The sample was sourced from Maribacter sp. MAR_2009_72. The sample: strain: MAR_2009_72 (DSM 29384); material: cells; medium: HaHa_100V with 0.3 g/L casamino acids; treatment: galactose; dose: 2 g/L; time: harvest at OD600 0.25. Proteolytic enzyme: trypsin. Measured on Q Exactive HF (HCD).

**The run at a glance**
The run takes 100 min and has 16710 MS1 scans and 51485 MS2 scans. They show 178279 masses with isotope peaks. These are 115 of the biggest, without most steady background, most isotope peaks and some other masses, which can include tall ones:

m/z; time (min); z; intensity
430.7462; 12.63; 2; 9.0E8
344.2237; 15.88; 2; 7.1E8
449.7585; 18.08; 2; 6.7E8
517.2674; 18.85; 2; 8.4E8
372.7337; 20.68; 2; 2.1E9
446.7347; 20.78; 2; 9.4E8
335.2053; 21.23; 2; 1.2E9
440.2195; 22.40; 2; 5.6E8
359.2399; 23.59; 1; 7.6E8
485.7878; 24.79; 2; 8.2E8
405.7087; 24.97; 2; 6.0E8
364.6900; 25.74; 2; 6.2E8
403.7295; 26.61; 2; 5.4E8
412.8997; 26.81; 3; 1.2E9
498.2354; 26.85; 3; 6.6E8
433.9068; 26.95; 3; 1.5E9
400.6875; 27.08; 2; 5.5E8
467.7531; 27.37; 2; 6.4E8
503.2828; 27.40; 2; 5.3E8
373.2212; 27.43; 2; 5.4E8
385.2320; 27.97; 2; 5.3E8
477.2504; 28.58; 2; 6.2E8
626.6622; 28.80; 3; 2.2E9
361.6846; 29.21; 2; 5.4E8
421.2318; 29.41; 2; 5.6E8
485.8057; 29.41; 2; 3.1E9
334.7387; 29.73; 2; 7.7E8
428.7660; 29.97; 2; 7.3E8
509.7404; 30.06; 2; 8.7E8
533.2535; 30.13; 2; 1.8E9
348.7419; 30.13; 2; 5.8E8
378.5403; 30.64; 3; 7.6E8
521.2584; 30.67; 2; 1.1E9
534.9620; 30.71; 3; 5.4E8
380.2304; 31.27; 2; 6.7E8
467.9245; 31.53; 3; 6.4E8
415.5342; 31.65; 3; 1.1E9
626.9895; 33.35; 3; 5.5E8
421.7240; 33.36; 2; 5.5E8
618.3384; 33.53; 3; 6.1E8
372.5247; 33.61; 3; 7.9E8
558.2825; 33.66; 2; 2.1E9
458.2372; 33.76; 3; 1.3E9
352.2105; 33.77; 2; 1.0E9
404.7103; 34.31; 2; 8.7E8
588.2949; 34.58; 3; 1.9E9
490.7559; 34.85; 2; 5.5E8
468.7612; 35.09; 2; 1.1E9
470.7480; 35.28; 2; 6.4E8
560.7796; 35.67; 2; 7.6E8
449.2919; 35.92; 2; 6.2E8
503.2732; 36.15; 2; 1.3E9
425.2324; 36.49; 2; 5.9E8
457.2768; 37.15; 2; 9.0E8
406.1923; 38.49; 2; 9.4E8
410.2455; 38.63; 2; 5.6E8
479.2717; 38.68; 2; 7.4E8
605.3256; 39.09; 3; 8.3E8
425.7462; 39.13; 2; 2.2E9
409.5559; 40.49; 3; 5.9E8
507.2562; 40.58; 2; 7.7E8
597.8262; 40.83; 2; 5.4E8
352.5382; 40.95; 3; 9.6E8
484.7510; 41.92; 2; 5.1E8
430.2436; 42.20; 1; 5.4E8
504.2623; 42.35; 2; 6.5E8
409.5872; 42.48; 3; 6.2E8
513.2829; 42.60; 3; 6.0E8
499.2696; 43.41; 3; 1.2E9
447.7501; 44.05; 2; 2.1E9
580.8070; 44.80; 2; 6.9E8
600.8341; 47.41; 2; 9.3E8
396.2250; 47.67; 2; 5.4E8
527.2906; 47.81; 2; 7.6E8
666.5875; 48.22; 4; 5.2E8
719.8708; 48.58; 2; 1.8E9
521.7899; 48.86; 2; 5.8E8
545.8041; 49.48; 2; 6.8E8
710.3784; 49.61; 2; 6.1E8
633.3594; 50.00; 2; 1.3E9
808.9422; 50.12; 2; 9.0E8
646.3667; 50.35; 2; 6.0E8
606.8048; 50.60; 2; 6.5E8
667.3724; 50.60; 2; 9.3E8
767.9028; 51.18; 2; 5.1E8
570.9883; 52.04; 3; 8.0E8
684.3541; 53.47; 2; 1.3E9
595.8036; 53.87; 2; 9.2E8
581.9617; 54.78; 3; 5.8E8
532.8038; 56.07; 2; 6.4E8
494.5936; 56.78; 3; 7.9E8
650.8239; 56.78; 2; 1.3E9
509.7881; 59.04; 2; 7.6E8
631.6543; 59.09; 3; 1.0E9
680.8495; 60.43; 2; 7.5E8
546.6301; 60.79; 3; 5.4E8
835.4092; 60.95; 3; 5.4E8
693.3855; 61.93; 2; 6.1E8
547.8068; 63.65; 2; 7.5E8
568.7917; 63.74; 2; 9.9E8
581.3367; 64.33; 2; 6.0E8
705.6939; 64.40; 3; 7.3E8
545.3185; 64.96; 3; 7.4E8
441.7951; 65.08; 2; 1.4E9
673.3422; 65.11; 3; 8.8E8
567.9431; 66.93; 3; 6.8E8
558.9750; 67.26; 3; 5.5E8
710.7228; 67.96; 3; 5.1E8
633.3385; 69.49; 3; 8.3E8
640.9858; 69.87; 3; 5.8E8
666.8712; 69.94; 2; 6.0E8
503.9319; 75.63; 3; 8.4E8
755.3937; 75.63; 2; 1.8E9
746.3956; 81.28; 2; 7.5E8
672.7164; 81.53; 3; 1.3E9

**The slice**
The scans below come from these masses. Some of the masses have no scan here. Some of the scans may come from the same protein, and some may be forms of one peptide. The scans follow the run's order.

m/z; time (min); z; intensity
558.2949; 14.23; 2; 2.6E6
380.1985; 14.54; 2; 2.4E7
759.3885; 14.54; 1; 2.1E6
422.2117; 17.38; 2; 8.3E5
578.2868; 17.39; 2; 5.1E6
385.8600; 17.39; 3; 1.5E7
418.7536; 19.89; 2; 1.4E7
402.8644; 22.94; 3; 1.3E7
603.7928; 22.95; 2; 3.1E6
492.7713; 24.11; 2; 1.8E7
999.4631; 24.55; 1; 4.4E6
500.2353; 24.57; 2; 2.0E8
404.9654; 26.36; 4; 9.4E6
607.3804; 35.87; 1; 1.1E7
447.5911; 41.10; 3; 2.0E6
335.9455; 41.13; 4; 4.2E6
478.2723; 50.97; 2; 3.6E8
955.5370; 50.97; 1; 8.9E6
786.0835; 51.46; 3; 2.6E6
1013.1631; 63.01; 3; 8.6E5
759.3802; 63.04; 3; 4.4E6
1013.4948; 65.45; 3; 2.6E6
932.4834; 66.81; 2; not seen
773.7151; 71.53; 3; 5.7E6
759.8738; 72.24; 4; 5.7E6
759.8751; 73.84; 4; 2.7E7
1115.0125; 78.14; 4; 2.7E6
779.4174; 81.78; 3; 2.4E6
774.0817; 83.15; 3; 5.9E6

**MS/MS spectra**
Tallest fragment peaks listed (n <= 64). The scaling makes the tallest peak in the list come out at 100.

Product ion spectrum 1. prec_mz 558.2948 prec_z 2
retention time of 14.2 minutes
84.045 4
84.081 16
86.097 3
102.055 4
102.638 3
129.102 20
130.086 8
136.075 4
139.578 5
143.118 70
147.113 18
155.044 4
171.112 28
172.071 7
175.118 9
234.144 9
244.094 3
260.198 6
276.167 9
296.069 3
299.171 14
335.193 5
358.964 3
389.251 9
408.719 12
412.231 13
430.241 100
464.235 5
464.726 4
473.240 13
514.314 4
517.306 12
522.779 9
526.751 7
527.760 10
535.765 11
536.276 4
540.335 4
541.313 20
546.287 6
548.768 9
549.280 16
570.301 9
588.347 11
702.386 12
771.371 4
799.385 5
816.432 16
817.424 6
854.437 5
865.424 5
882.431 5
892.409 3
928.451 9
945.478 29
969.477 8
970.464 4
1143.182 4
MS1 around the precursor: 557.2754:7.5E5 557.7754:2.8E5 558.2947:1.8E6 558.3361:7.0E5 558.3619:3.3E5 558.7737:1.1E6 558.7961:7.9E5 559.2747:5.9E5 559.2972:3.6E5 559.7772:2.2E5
Proposed peptide: AVENRPNTSK [very strong]
Annotated peaks: imm. E-H2O at 84.045, imm. K-NH3 at 84.081, imm. E at 102.055, y1-H2O at 129.102, y1-NH3 at 130.086, a2 at 143.118, y1 at 147.113, b2 at 171.112, y2 at 234.144, int EN at 244.094, y3 at 335.193, y7²⁺ at 408.719, y8-H2O²⁺ at 464.235, y8-NH3²⁺ at 464.726, y8²⁺ at 473.240, y9²⁺ at 522.779, y5 at 546.287, precursor-H2O²⁺ at 549.280, b5 at 570.301, y6 at 702.386, y7 at 816.432, b8-NH3 at 865.424, b8 at 882.431, y8-NH3 at 928.451, y8 at 945.478, b9 at 969.477

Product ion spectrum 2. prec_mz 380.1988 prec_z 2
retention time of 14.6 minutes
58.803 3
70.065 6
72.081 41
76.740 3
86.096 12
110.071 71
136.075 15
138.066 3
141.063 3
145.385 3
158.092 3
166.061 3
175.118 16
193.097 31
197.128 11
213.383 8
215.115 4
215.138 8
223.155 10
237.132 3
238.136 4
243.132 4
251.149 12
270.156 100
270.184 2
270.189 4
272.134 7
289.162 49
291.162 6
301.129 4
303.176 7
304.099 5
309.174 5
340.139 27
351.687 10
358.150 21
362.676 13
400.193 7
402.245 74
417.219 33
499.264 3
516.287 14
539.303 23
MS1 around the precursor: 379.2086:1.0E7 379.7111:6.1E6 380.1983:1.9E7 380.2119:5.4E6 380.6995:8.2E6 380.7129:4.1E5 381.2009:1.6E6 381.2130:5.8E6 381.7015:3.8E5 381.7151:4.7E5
Proposed peptide: GYHLGGR [strong]
From: Choline dehydrogenase (SAMN05192540_1343, A0A1H4LKS4, Maribacter dokdonensis)
Annotated peaks: imm. L/I at 86.096, imm. H at 110.071, imm. Y at 136.075, y1-NH3 at 158.092, y1 at 175.118, a2 at 193.097, y2-NH3 at 215.115, int HL-CO at 223.155, int HL at 251.149, y5²⁺ at 270.156, y3-NH3 at 272.134, y3 at 289.162, int YH at 301.129, b3-H2O at 340.139, y6²⁺ at 351.687, b3 at 358.150, y4 at 402.245, y5 at 539.303

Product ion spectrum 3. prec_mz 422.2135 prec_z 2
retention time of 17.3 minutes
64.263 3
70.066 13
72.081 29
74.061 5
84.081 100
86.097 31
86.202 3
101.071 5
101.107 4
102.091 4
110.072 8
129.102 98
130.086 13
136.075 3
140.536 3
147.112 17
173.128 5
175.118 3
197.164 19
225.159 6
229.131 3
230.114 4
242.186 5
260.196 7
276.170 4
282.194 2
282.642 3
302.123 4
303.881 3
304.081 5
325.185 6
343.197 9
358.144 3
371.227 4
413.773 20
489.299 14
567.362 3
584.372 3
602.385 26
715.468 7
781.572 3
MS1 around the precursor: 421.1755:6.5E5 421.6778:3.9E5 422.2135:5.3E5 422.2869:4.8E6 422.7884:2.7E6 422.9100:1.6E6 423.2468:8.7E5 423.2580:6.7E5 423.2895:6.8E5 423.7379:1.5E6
Proposed peptide: unidentified

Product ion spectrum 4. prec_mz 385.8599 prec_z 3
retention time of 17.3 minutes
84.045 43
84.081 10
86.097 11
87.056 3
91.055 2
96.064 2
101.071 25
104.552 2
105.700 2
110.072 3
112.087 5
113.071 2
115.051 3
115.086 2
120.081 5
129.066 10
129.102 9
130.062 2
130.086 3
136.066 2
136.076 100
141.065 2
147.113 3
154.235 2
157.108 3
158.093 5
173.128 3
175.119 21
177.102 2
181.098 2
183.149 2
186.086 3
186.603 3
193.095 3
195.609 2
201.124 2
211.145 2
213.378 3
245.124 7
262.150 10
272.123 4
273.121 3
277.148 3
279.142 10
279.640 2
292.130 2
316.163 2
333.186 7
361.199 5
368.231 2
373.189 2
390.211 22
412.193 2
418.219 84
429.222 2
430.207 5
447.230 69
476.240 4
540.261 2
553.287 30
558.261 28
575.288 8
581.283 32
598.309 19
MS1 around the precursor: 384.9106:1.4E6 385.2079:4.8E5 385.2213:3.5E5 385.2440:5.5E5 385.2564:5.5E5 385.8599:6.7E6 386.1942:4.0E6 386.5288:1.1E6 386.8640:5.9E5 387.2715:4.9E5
Proposed peptide: RGFGYQGGASR [very strong]
From: Choline dehydrogenase (SAMN05192540_1343, A0A1H4LKS4, Maribacter dokdonensis)
Annotated peaks: imm. Q-NH3 at 84.045, int GG-CO at 87.056, imm. Q at 101.071, imm. R-NH3 at 112.087, int GG at 115.051, imm. F at 120.081, int GA at 129.066, imm. Y at 136.076, y1-H2O at 157.108, y1-NH3 at 158.093, y1 at 175.119, int QG at 186.086, y4-H2O²⁺ at 186.603, y4²⁺ at 195.609, y2-NH3 at 245.124, y2 at 262.150, int GGAS at 273.121, y6-H2O²⁺ at 279.142, y6-NH3²⁺ at 279.640, int YQ at 292.130, y3-NH3 at 316.163, y3 at 333.186, b3 at 361.199, y4-NH3 at 373.189, y4 at 390.211, b8²⁺ at 412.193, b4 at 418.219, y5-H2O at 429.222, y5-NH3 at 430.207, y5 at 447.230, a5 at 553.287, y6-NH3 at 558.261, y6 at 575.288, b5 at 581.283

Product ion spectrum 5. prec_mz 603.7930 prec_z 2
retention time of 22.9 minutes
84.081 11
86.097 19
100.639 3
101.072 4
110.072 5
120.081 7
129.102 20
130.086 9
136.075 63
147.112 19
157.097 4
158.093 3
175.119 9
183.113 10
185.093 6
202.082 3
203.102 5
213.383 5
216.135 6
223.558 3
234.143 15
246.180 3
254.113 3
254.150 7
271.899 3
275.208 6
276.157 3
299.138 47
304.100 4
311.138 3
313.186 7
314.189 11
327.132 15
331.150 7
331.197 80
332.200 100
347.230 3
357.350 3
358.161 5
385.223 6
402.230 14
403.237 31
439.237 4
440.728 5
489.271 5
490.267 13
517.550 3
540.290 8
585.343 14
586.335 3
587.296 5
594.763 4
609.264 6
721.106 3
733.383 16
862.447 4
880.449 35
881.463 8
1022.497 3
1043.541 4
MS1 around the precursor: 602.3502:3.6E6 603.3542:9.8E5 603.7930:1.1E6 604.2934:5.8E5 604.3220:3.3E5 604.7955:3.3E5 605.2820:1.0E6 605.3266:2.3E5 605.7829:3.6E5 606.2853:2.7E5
Proposed peptide: YYFSQQDKK [strong]
Annotated peaks: imm. K-NH3 at 84.081, imm. Q at 101.072, imm. F at 120.081, y1-H2O at 129.102, y1-NH3 at 130.086, imm. Y at 136.075, y1 at 147.112, y2 at 275.208, a2 at 299.138, b2 at 327.132, y7²⁺ at 440.728, y6 at 733.383, y7-H2O at 862.447, y7 at 880.449

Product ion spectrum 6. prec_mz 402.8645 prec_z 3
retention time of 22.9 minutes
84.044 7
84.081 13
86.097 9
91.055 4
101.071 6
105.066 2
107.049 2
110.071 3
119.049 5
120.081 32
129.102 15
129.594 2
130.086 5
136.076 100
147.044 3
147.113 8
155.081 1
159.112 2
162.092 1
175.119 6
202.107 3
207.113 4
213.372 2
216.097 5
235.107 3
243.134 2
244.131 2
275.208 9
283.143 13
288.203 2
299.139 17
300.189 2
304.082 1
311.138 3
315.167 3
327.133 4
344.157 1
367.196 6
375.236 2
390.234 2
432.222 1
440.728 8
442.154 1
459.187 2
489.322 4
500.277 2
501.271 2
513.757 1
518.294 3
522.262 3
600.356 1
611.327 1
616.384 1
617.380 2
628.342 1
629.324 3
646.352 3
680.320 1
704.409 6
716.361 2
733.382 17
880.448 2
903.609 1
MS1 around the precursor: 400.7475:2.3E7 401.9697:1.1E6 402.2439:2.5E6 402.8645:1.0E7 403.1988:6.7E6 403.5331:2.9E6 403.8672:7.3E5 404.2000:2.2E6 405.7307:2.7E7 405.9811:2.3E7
The same neutral mass as scan 5, at another charge and at about the same time. The peaks in common include scan 5's b2, y1, y2, y6, y7 and y7²⁺.
Proposed peptide: YYFSQQDKK [very strong]
Annotated peaks: imm. Q-NH3 at 84.044, imm. K-NH3 at 84.081, imm. Q at 101.071, imm. F at 120.081, y1-H2O at 129.102, y2-NH3²⁺ at 129.594, y1-NH3 at 130.086, imm. Y at 136.076, y1 at 147.113, int FS-CO at 207.113, int SQ at 216.097, int FS at 235.107, int DK at 244.131, y2 at 275.208, int YF-CO at 283.143, a2 at 299.139, int YF at 311.138, y5-NH3²⁺ at 315.167, b2 at 327.133, int SQQ at 344.157, y6²⁺ at 367.196, y3 at 390.234, y7-NH3²⁺ at 432.222, y7²⁺ at 440.728, y4-H2O at 500.277, y4-NH3 at 501.271, y4 at 518.294, y8²⁺ at 522.262, y5-H2O at 628.342, y5-NH3 at 629.324, y5 at 646.352, y6-NH3 at 716.361, y6 at 733.382, y7 at 880.448

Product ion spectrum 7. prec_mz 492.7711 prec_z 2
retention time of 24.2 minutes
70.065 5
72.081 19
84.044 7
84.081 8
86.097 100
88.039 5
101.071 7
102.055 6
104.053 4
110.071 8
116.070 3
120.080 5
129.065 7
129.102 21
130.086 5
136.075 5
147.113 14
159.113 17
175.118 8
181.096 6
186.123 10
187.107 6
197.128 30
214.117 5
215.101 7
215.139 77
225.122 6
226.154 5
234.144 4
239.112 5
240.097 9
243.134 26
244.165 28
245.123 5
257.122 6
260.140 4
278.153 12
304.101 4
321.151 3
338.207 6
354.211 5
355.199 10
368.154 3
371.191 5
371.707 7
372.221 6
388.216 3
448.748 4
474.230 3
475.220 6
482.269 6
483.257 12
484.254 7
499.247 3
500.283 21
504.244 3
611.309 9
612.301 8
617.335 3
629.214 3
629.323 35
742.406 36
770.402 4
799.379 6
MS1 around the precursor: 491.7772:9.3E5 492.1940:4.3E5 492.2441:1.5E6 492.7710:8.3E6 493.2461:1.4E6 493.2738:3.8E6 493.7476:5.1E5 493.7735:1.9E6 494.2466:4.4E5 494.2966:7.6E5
Proposed peptide: EILEQQPK [strong]; alternatively EIIEQQPK [very weak]
Mass alone cannot separate the I and L versions.
From: a variant or close relative of Choline dehydrogenase (SAMN05192540_1343, A0A1H4LKS4, Maribacter dokdonensis)
Annotated peaks for the first candidate: imm. P at 70.065, imm. E-H2O at 84.044, imm. K-NH3 at 84.081, imm. L/I at 86.097, imm. Q at 101.071, a1 at 102.055, y1-H2O at 129.102, y1-NH3 at 130.086, y1 at 147.113, a2 at 215.139, b2-H2O at 225.122, y2-H2O at 226.154, b2 at 243.134, y2 at 244.165, int QQ at 257.122, b3-H2O at 338.207, y3-H2O at 354.211, y3-NH3 at 355.199, int LEQ at 371.191, y6²⁺ at 371.707, y3 at 372.221, y4-H2O at 482.269, y4-NH3 at 483.257, precursor-NH3²⁺ at 484.254, int LEQQ at 499.247, y4 at 500.283, y5-H2O at 611.309, y5-NH3 at 612.301, y5 at 629.323, y6 at 742.406

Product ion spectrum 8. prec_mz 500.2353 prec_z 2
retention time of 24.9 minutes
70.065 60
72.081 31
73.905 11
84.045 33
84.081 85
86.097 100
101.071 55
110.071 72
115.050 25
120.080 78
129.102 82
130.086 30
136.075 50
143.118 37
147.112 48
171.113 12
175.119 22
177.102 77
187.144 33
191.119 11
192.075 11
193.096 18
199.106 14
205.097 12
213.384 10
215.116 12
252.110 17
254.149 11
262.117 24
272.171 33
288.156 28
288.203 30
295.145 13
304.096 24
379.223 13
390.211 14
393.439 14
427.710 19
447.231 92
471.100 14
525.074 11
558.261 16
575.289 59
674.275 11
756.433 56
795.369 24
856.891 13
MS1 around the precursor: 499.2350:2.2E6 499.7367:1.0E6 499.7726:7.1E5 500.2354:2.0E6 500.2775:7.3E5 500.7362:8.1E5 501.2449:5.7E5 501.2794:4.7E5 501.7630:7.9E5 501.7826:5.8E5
Compared with scan 4, the neutral mass is about 156.10 Da lighter. Recurring here: scan 4's y1, y4, y5 and y6. Shifted by that mass: scan 4's b3 to 205.097 (b2 here), b4 to 262.117 (b3 here).
Proposed peptide: GFGYQGGASR [very strong]
From: Choline dehydrogenase (SAMN05192540_1343, A0A1H4LKS4, Maribacter dokdonensis)
Annotated peaks: imm. Q-NH3 at 84.045, imm. Q at 101.071, imm. F at 120.080, imm. Y at 136.075, y1 at 175.119, a2 at 177.102, b2 at 205.097, y5-H2O²⁺ at 215.116, b3 at 262.117, y4 at 390.211, y5 at 447.231, y6-NH3 at 558.261, y6 at 575.289, y8 at 795.369

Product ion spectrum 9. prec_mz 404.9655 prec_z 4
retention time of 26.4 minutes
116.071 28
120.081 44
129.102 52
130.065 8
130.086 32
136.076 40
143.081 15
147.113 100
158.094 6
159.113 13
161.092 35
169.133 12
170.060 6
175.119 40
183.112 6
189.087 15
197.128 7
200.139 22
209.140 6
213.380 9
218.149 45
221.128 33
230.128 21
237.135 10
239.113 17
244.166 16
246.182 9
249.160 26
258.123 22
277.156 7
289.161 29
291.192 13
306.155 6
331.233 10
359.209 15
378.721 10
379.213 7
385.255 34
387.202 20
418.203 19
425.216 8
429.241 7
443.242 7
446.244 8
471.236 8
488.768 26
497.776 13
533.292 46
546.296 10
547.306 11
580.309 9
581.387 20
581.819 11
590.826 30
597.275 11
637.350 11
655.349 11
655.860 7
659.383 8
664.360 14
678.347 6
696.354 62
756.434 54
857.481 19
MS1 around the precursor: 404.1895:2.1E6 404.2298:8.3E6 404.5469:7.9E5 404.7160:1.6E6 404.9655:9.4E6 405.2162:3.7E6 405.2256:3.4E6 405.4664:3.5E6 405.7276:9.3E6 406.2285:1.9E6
Proposed peptide: TSTFSVHTPLKNER [very strong]
Annotated peaks: imm. F at 120.081, y1-NH3 at 158.094, a2 at 161.092, y1 at 175.119, b2 at 189.087, y6²⁺ at 378.721, y3 at 418.203, int SVHT at 425.216, y7²⁺ at 429.241, y11³⁺ at 443.242, int FSVH at 471.236, y8-H2O²⁺ at 488.768, y8²⁺ at 497.776, y4 at 546.296, y9²⁺ at 547.306, y10-H2O²⁺ at 581.819, y10²⁺ at 590.826, y11-H2O²⁺ at 655.349, y5 at 659.383, y11²⁺ at 664.360, y6 at 756.434, y7 at 857.481

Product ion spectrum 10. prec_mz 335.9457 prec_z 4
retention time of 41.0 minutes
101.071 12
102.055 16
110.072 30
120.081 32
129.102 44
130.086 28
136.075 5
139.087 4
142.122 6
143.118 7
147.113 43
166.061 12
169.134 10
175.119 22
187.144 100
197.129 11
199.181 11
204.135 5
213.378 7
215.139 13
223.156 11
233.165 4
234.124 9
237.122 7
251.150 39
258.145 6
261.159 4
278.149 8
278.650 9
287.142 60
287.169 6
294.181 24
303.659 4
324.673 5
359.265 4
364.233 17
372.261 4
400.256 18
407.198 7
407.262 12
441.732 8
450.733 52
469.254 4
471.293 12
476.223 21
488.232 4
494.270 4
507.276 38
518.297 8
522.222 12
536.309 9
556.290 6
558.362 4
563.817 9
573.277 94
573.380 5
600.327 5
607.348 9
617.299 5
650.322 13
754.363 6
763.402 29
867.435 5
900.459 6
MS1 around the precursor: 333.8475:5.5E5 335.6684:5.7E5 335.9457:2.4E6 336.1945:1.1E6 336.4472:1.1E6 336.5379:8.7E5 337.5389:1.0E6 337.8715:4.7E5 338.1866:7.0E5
Proposed peptide: ITLLHLKDMEK [very strong]
Annotated peaks: imm. E at 102.055, imm. H at 110.072, y1-H2O at 129.102, y1-NH3 at 130.086, y1 at 147.113, a2 at 187.144, b2-H2O at 197.129, b2 at 215.139, y2-H2O at 258.145, int LLH at 364.233, y3 at 407.198, y7-H2O²⁺ at 441.732, y7²⁺ at 450.733, int HLKD at 494.270, y8²⁺ at 507.276, y4 at 522.222, y9²⁺ at 563.817, y5 at 650.322, y6 at 763.402, y7 at 900.459
Likely also present: KSALAEIFK/3 at m/z 336.20, with b3 at 287.169, y2 at 294.181, b4 at 400.256, y3 at 407.262, b5 at 471.293, y4 at 536.309, y5 at 607.348

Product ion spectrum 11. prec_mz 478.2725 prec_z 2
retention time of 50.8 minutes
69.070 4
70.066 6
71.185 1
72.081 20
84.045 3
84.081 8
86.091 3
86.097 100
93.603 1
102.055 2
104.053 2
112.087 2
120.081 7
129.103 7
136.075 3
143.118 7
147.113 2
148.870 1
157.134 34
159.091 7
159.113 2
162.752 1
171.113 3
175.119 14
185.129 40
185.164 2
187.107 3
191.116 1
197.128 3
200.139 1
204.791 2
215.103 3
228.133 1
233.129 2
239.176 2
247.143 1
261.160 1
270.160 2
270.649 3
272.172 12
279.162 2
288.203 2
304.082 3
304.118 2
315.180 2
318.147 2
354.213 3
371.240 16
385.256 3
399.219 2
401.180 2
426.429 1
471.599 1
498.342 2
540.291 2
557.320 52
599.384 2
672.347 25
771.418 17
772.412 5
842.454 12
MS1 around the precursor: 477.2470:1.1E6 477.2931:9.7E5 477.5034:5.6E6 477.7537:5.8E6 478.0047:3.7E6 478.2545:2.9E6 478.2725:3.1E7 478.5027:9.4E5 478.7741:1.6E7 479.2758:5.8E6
Proposed peptide: IAVDWPVR [very strong]
From: Choline dehydrogenase (SAMN05192540_1343, A0A1H4LKS4, Maribacter dokdonensis)
Annotated peaks: imm. P at 70.066, imm. V at 72.081, imm. L/I at 86.097, imm. R-NH3 at 112.087, int AV-CO at 143.118, a2 at 157.134, imm. W at 159.091, int AV at 171.113, y1 at 175.119, b2 at 185.129, int VD-CO at 187.107, int PV at 197.128, int VD at 215.103, y4-NH3²⁺ at 270.649, y4²⁺ at 279.162, y3-NH3 at 354.213, y3 at 371.240, int VDW at 401.180, y4-NH3 at 540.291, y4 at 557.320, y5 at 672.347, y6 at 771.418, y7 at 842.454

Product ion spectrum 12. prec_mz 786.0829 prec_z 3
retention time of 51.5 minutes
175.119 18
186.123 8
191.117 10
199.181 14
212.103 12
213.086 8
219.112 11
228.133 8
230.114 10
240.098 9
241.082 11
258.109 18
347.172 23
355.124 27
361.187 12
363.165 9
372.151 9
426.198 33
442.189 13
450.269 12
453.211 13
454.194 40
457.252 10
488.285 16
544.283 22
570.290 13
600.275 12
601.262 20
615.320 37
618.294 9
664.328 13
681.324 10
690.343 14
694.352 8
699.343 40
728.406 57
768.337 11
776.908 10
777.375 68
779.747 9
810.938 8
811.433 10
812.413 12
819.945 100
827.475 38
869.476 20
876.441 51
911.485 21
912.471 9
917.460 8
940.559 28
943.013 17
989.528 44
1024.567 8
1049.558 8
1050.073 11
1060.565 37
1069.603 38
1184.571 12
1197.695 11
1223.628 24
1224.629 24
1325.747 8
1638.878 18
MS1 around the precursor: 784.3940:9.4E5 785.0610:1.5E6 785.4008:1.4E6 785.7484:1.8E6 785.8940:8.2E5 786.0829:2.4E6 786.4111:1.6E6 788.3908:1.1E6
Proposed peptide: QENVFVPSEQKELVLASGAGPR via the M+1 peak [very strong]
Annotated peaks: y1 at 175.119, a2 at 230.114, b2-H2O at 240.098, b2-NH3 at 241.082, b2 at 258.109, b3-NH3 at 355.124, int NVF at 361.187, b3 at 372.151, b4-H2O at 453.211, b4-NH3 at 454.194, y5 at 457.252, y6 at 544.283, int PSEQK at 570.290, b5-H2O at 600.275, b5-NH3 at 601.262, y7 at 615.320, b5 at 618.294, b6-H2O at 699.343, y8 at 728.406, precursor-H2O³⁺ at 779.747, y16-H2O²⁺ at 810.938, y16-NH3²⁺ at 811.433, y16²⁺ at 819.945, y9 at 827.475, y17²⁺ at 869.476, y10 at 940.559, y18²⁺ at 943.013, y20²⁺ at 1049.558, y11 at 1069.603, y12 at 1197.695, y13 at 1325.747, y16 at 1638.878

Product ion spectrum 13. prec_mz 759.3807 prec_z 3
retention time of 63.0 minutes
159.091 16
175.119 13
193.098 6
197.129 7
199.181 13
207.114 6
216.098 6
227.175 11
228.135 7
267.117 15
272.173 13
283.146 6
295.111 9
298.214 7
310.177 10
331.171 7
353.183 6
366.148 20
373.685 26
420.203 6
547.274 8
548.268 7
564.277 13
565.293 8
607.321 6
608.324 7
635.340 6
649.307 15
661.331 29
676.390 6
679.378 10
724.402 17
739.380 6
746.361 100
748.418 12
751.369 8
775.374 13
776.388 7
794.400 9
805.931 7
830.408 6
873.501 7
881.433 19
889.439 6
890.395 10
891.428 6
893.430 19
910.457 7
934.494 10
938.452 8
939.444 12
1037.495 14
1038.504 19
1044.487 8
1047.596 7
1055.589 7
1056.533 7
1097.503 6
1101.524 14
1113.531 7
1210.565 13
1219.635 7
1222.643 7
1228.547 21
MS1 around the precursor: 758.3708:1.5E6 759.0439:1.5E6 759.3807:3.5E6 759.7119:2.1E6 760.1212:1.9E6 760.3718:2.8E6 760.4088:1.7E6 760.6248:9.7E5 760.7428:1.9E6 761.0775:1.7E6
Proposed peptide: unidentified

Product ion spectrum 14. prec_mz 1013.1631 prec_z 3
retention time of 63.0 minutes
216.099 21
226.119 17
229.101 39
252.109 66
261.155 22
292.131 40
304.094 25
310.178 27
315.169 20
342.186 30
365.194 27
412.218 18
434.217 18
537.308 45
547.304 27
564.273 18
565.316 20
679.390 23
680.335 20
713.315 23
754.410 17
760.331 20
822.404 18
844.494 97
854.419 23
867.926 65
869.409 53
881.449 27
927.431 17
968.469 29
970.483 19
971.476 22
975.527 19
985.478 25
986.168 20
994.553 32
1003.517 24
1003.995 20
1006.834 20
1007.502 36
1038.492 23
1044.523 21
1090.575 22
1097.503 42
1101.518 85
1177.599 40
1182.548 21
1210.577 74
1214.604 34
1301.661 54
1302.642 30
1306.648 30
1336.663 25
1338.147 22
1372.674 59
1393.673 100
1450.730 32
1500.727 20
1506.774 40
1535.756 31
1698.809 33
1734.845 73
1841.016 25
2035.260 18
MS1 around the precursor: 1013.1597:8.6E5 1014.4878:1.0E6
Proposed peptide: HNLSISGGSEDLKYYASLGYSDQGAIYK via the M+1 peak [very strong]
Annotated peaks: b2 at 252.109, y2 at 310.178, int NLS at 315.169, b3 at 365.194, b4-H2O at 434.217, b5-H2O at 547.304, b5 at 565.316, y6 at 679.390, y8 at 881.449, b18²⁺ at 968.469, y17²⁺ at 970.483, precursor-H2O³⁺ at 1006.834, b11 at 1097.503, y10 at 1101.518, b12 at 1210.577, y11 at 1214.604, y12 at 1301.661, y25²⁺ at 1336.663, y13 at 1372.674, y14 at 1535.756, y15 at 1698.809

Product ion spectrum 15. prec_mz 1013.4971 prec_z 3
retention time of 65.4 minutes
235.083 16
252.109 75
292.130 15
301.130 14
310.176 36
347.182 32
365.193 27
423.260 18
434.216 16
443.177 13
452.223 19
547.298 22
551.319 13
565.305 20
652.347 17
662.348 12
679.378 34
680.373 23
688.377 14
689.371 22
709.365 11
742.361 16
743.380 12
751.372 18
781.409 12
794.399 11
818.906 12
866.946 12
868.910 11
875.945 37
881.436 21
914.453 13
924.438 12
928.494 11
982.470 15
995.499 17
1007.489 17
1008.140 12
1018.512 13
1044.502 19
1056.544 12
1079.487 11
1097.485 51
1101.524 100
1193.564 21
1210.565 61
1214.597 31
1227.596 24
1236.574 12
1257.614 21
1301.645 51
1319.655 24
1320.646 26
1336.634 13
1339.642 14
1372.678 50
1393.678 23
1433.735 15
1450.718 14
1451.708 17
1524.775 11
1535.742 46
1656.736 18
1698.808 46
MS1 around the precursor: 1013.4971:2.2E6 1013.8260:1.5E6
Proposed peptide: HNLSISGGSEDLKYYASLGYSDQGAIYK via the M+2 peak [very strong]
Annotated peaks: b2-NH3 at 235.083, b2 at 252.109, y2 at 310.176, b3-H2O at 347.182, b3 at 365.193, y3 at 423.260, b4-H2O at 434.216, b4 at 452.223, b5-H2O at 547.298, y5 at 551.319, b5 at 565.305, b6 at 652.347, y6-NH3 at 662.348, y6 at 679.378, b7 at 709.365, b14-H2O²⁺ at 742.361, b14²⁺ at 751.372, y7 at 794.399, y8 at 881.436, b10 at 982.470, y9 at 1044.502, b11-H2O at 1079.487, b11 at 1097.485, y10 at 1101.524, b12-NH3 at 1193.564, b12 at 1210.565, y11 at 1214.597, y23-H2O²⁺ at 1227.596, y23²⁺ at 1236.574, y12 at 1301.645, b13-H2O at 1320.646, y25²⁺ at 1336.634, y13 at 1372.678, y14 at 1535.742, y15 at 1698.808

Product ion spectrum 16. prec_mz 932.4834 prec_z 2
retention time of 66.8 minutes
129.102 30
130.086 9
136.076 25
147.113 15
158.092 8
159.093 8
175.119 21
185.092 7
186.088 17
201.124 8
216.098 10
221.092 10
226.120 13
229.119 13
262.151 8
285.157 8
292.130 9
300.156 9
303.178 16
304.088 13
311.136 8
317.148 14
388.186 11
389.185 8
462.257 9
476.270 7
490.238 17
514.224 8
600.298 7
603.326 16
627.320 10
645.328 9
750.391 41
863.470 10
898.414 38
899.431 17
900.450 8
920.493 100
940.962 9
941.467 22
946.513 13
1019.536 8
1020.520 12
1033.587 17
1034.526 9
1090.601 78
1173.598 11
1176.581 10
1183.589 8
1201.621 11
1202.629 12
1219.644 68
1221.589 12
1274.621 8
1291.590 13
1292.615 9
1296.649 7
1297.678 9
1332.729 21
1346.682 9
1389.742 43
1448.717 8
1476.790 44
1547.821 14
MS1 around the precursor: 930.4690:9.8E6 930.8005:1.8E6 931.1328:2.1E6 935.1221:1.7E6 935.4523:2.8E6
Proposed peptide: TTNASGIEGIGIFLNNSGV [strong]
Annotated peaks: int NA-CO at 158.092, b2-H2O at 185.092, int NA at 186.088, int TN at 216.098, int GIE at 300.156, b3 at 317.148, b4 at 388.186, b7-H2O at 627.320, b7 at 645.328, y7 at 750.391, y8 at 863.470, y9 at 920.493, y10 at 1033.587, y11 at 1090.601, y12 at 1219.644, y13 at 1332.729, y14 at 1389.742, y15 at 1476.790, y16 at 1547.821

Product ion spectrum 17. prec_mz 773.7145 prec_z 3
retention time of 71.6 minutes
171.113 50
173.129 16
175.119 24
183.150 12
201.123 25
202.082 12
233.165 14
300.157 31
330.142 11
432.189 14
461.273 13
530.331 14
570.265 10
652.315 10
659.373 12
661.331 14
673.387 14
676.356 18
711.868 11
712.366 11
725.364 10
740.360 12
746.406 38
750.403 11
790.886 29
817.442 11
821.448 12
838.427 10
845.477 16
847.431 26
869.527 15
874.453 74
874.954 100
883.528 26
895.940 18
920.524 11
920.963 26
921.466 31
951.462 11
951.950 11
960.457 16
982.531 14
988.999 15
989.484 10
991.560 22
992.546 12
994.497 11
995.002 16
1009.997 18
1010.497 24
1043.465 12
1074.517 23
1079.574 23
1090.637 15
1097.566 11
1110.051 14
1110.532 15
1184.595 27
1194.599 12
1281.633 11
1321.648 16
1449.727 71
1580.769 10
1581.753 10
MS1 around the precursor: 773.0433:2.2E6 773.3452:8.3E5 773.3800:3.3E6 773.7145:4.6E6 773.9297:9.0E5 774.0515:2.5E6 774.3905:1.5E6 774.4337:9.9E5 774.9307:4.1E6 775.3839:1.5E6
Proposed peptide: GANSFFITGTHSDFNFLNSLK via the M+2 peak [very strong]
Annotated peaks: b4 at 330.142, y4 at 461.273, y11-H2O²⁺ at 652.315, y11²⁺ at 661.331, y12²⁺ at 711.868, y12²⁺ isotope at 712.366, y13²⁺ at 740.360, y14²⁺ at 790.886, y7-H2O at 817.442, y15-H2O²⁺ at 838.427, y15²⁺ at 847.431, y16²⁺ at 920.963, y16²⁺ isotope at 921.466, y8 at 982.531, y17²⁺ at 994.497, y17²⁺ isotope at 995.002, y9-H2O at 1079.574, y9 at 1097.566, y10 at 1184.595, y11 at 1321.648, y14 at 1580.769

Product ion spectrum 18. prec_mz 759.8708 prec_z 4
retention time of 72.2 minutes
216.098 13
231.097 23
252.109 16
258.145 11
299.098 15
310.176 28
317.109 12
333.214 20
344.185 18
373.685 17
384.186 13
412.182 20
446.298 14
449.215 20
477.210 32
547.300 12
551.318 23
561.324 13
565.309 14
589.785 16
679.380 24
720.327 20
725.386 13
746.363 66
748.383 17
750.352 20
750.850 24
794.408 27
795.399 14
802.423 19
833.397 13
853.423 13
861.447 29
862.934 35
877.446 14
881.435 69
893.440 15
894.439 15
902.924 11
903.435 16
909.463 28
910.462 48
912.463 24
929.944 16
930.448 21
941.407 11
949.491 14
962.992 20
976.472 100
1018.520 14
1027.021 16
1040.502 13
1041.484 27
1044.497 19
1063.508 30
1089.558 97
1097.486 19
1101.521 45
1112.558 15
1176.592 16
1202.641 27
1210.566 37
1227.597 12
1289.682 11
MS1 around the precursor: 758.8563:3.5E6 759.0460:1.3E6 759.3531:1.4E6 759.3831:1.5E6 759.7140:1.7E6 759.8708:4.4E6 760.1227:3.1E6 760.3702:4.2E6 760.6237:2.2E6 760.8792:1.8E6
Proposed peptide: HNLSISGGSEDLKYYASLGYSDQGAIYK [strong]
Annotated peaks: b2 at 252.109, int ISG at 258.145, y2 at 310.176, b5-H2O at 547.300, y5 at 551.318, b5 at 565.309, y6 at 679.380, y7 at 794.408, b9 at 853.423, y8 at 881.435, b17-H2O²⁺ at 902.924, y9 at 1044.497, b11 at 1097.486, y10 at 1101.521, b12 at 1210.566

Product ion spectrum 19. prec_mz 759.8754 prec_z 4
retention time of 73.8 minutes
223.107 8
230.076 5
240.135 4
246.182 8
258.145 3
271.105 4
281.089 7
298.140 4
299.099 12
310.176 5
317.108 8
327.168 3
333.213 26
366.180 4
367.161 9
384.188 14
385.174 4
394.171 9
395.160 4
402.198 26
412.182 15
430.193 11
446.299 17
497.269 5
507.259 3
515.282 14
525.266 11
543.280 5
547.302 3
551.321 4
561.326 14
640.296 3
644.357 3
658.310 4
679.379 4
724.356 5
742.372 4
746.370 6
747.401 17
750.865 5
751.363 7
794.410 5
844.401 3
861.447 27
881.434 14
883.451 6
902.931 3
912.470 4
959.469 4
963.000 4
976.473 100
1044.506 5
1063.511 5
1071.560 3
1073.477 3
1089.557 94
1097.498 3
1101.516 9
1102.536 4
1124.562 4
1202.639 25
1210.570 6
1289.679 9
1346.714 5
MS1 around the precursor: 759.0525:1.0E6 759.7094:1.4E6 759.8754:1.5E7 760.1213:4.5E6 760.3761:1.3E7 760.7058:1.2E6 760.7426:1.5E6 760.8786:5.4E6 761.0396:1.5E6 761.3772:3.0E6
Same precursor as scan 18, but 2 min later. The peaks in common include that scan's b12, y2, y5, y6, y7, y8, y9 and y10.
Proposed peptide: HNLSISGGSEDLKYYASLGYSDQGAIYK [strong]
Annotated peaks: y2 at 310.176, b5-H2O at 547.302, y5 at 551.321, y6 at 679.379, b14-H2O²⁺ at 742.372, b14²⁺ at 751.363, y7 at 794.410, y8 at 881.434, b17-H2O²⁺ at 902.931, b18-H2O²⁺ at 959.469, y9 at 1044.506, b11 at 1097.498, y10 at 1101.516, b12 at 1210.570

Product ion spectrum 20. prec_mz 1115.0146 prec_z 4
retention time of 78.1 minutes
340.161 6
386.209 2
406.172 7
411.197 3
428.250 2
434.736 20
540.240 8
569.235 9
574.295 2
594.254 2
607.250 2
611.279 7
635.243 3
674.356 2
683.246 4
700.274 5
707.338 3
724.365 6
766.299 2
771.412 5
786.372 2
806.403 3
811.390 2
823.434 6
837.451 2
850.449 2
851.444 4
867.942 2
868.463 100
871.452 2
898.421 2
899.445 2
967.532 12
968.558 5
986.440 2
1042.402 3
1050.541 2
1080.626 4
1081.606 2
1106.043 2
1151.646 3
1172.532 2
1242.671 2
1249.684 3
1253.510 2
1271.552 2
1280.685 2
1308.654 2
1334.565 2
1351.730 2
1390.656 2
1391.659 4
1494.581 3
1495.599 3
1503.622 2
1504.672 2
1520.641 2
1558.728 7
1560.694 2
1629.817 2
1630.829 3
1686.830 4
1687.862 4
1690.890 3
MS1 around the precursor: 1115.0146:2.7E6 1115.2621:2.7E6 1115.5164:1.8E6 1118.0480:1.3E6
Proposed peptide: NYQYMPNMYESVGYETYGEADFLPNQAEALVPPANTVNR via the M+1 peak [strong]
Annotated peaks: int PNQ at 340.161, y7²⁺ at 386.209, b3 at 406.172, int PNQA at 411.197, y8²⁺ at 434.736, int PNQAE at 540.240, b4 at 569.235, int PNQAEA at 611.279, y6 at 674.356, b5-NH3 at 683.246, b5 at 700.274, y7 at 771.412, y8-H2O at 850.449, y8-NH3 at 851.444, y8 at 868.463, y9 at 967.532, b8 at 1042.402, y10 at 1080.626, y11 at 1151.646, y12 at 1280.685, y13 at 1351.730, y16 at 1690.890

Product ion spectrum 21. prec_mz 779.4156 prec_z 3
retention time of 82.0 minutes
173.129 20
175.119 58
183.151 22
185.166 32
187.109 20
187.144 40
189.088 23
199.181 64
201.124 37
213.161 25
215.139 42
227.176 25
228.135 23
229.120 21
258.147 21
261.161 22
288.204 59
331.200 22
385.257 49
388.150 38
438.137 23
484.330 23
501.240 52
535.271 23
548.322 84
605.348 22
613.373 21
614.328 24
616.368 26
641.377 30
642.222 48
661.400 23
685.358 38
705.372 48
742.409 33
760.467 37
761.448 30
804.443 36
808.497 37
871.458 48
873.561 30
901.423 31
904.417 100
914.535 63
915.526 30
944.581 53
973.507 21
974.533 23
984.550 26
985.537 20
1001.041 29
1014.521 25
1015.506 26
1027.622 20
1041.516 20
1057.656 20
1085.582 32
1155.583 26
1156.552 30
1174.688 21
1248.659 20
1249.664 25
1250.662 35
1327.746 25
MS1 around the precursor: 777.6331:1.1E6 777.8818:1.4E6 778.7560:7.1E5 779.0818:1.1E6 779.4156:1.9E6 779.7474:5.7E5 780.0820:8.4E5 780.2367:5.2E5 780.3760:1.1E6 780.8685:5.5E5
Proposed peptide: STSDDKGPIIM[+15.9949]FLNAIDILQK via the M+1 peak [strong]
Annotated peaks: b2 at 189.088, y2-NH3 at 258.147, y5 at 616.368, b9 at 901.423, y8 at 914.535, y16²⁺ at 915.526, b10 at 1014.521, y9 at 1027.622, y10 at 1174.688

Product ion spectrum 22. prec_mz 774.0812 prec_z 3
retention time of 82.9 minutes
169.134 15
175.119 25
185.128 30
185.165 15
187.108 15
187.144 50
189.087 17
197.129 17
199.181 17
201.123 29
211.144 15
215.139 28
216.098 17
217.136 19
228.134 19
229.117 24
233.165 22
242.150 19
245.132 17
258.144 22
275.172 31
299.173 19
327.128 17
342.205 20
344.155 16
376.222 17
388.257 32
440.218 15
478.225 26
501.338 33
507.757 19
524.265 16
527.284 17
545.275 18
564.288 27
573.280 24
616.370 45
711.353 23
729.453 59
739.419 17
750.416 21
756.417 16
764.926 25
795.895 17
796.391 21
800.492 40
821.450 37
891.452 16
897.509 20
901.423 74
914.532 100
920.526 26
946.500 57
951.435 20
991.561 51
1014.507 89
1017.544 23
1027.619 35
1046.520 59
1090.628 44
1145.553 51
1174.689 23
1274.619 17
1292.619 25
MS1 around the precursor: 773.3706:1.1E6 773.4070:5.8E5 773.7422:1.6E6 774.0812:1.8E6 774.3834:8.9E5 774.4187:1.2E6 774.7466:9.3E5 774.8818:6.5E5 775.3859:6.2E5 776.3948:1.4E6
Proposed peptide: STSDDKGPIIMFLNAIDILQK via the M+1 peak [very strong]
Annotated peaks: int AI at 185.128, b2 at 189.087, int ID-CO at 201.123, int PI at 211.144, int IM-CO at 217.136, int LN at 228.134, int ID at 229.117, int LQ at 242.150, int IM at 245.132, y2-NH3 at 258.144, y2 at 275.172, int LNA at 299.173, int IDI at 342.205, y3 at 388.257, y4 at 501.338, b10²⁺ at 507.757, b11²⁺ at 573.280, y5 at 616.370, y6 at 729.453, b15²⁺ at 795.895, b15²⁺ isotope at 796.391, y7 at 800.492, y8-NH3 at 897.509, b9 at 901.423, y8 at 914.532, b10 at 1014.507, y9 at 1027.619, b11 at 1145.553, y10 at 1174.689, b12-H2O at 1274.619, b12 at 1292.619

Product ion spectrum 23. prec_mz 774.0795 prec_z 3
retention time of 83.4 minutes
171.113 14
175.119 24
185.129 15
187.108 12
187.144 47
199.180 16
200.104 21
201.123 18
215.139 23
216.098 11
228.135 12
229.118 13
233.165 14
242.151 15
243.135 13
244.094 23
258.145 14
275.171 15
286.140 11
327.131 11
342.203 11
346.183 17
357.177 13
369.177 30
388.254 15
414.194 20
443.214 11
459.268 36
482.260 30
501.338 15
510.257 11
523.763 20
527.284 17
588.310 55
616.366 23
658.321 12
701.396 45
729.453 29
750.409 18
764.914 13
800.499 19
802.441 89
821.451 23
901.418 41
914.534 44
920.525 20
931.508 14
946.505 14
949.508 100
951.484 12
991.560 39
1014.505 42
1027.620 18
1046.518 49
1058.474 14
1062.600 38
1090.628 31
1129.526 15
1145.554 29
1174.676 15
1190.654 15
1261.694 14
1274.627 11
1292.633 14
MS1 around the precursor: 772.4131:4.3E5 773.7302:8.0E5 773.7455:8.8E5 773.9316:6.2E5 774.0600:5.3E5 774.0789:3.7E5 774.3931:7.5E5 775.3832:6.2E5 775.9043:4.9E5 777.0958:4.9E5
Proposed peptide: STSDDKGPIIMFLNAIDILQK via the M+1 peak [very strong]
Annotated peaks: y2-NH3 at 258.145, y2 at 275.171, int IDI at 342.203, y3 at 388.254, y4 at 501.338, y5 at 616.366, y12-NH3²⁺ at 701.396, y6 at 729.453, y7 at 800.499, b9 at 901.418, y8 at 914.534, b10 at 1014.505, y9 at 1027.620, b11 at 1145.554, y10 at 1174.676, b12-H2O at 1274.627, b12 at 1292.633

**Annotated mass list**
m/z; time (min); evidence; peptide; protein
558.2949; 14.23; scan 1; AVENRPNTSK; -
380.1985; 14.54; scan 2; GYHLGGR; Choline dehydrogenase (A0A1H4LKS4)
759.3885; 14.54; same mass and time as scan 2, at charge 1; GYHLGGR; Choline dehydrogenase (A0A1H4LKS4)
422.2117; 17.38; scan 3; unlabelled; -
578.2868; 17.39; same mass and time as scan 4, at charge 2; RGFGYQGGASR; Choline dehydrogenase (A0A1H4LKS4)
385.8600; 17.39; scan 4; RGFGYQGGASR; Choline dehydrogenase (A0A1H4LKS4)
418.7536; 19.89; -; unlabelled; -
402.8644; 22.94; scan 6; YYFSQQDKK; -
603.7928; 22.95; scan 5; YYFSQQDKK; -
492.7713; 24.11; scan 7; EILEQQPK; a variant or close relative of Choline dehydrogenase (A0A1H4LKS4)
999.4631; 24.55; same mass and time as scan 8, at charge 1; GFGYQGGASR; Choline dehydrogenase (A0A1H4LKS4)
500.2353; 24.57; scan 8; GFGYQGGASR; Choline dehydrogenase (A0A1H4LKS4)
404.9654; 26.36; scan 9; TSTFSVHTPLKNER; -
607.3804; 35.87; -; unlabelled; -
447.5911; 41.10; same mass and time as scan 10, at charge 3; ITLLHLKDMEK; -
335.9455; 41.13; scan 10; ITLLHLKDMEK; -
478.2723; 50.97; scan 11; IAVDWPVR; Choline dehydrogenase (A0A1H4LKS4)
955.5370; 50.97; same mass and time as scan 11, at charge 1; IAVDWPVR; Choline dehydrogenase (A0A1H4LKS4)
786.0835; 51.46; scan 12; QENVFVPSEQKELVLASGAGPR via the M+1 peak; -
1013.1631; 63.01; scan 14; HNLSISGGSEDLKYYASLGYSDQGAIYK via the M+1 peak; -
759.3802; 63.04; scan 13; unlabelled; -
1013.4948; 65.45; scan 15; HNLSISGGSEDLKYYASLGYSDQGAIYK via the M+2 peak; -
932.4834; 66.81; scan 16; TTNASGIEGIGIFLNNSGV; -
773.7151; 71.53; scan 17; GANSFFITGTHSDFNFLNSLK via the M+2 peak; -
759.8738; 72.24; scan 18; HNLSISGGSEDLKYYASLGYSDQGAIYK; -
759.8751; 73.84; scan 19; HNLSISGGSEDLKYYASLGYSDQGAIYK; -
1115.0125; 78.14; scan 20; NYQYMPNMYESVGYETYGEADFLPNQAEALVPPANTVNR via the M+1 peak; -
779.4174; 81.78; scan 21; STSDDKGPIIM[+15.9949]FLNAIDILQK via the M+1 peak; -
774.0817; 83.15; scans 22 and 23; STSDDKGPIIMFLNAIDILQK via the M+1 peak; -

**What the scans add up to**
- Scans 2, 4, 7, 8 and 11: 5 peptides of Choline dehydrogenase (SAMN05192540_1343, A0A1H4LKS4, Maribacter dokdonensis) or of its close relatives.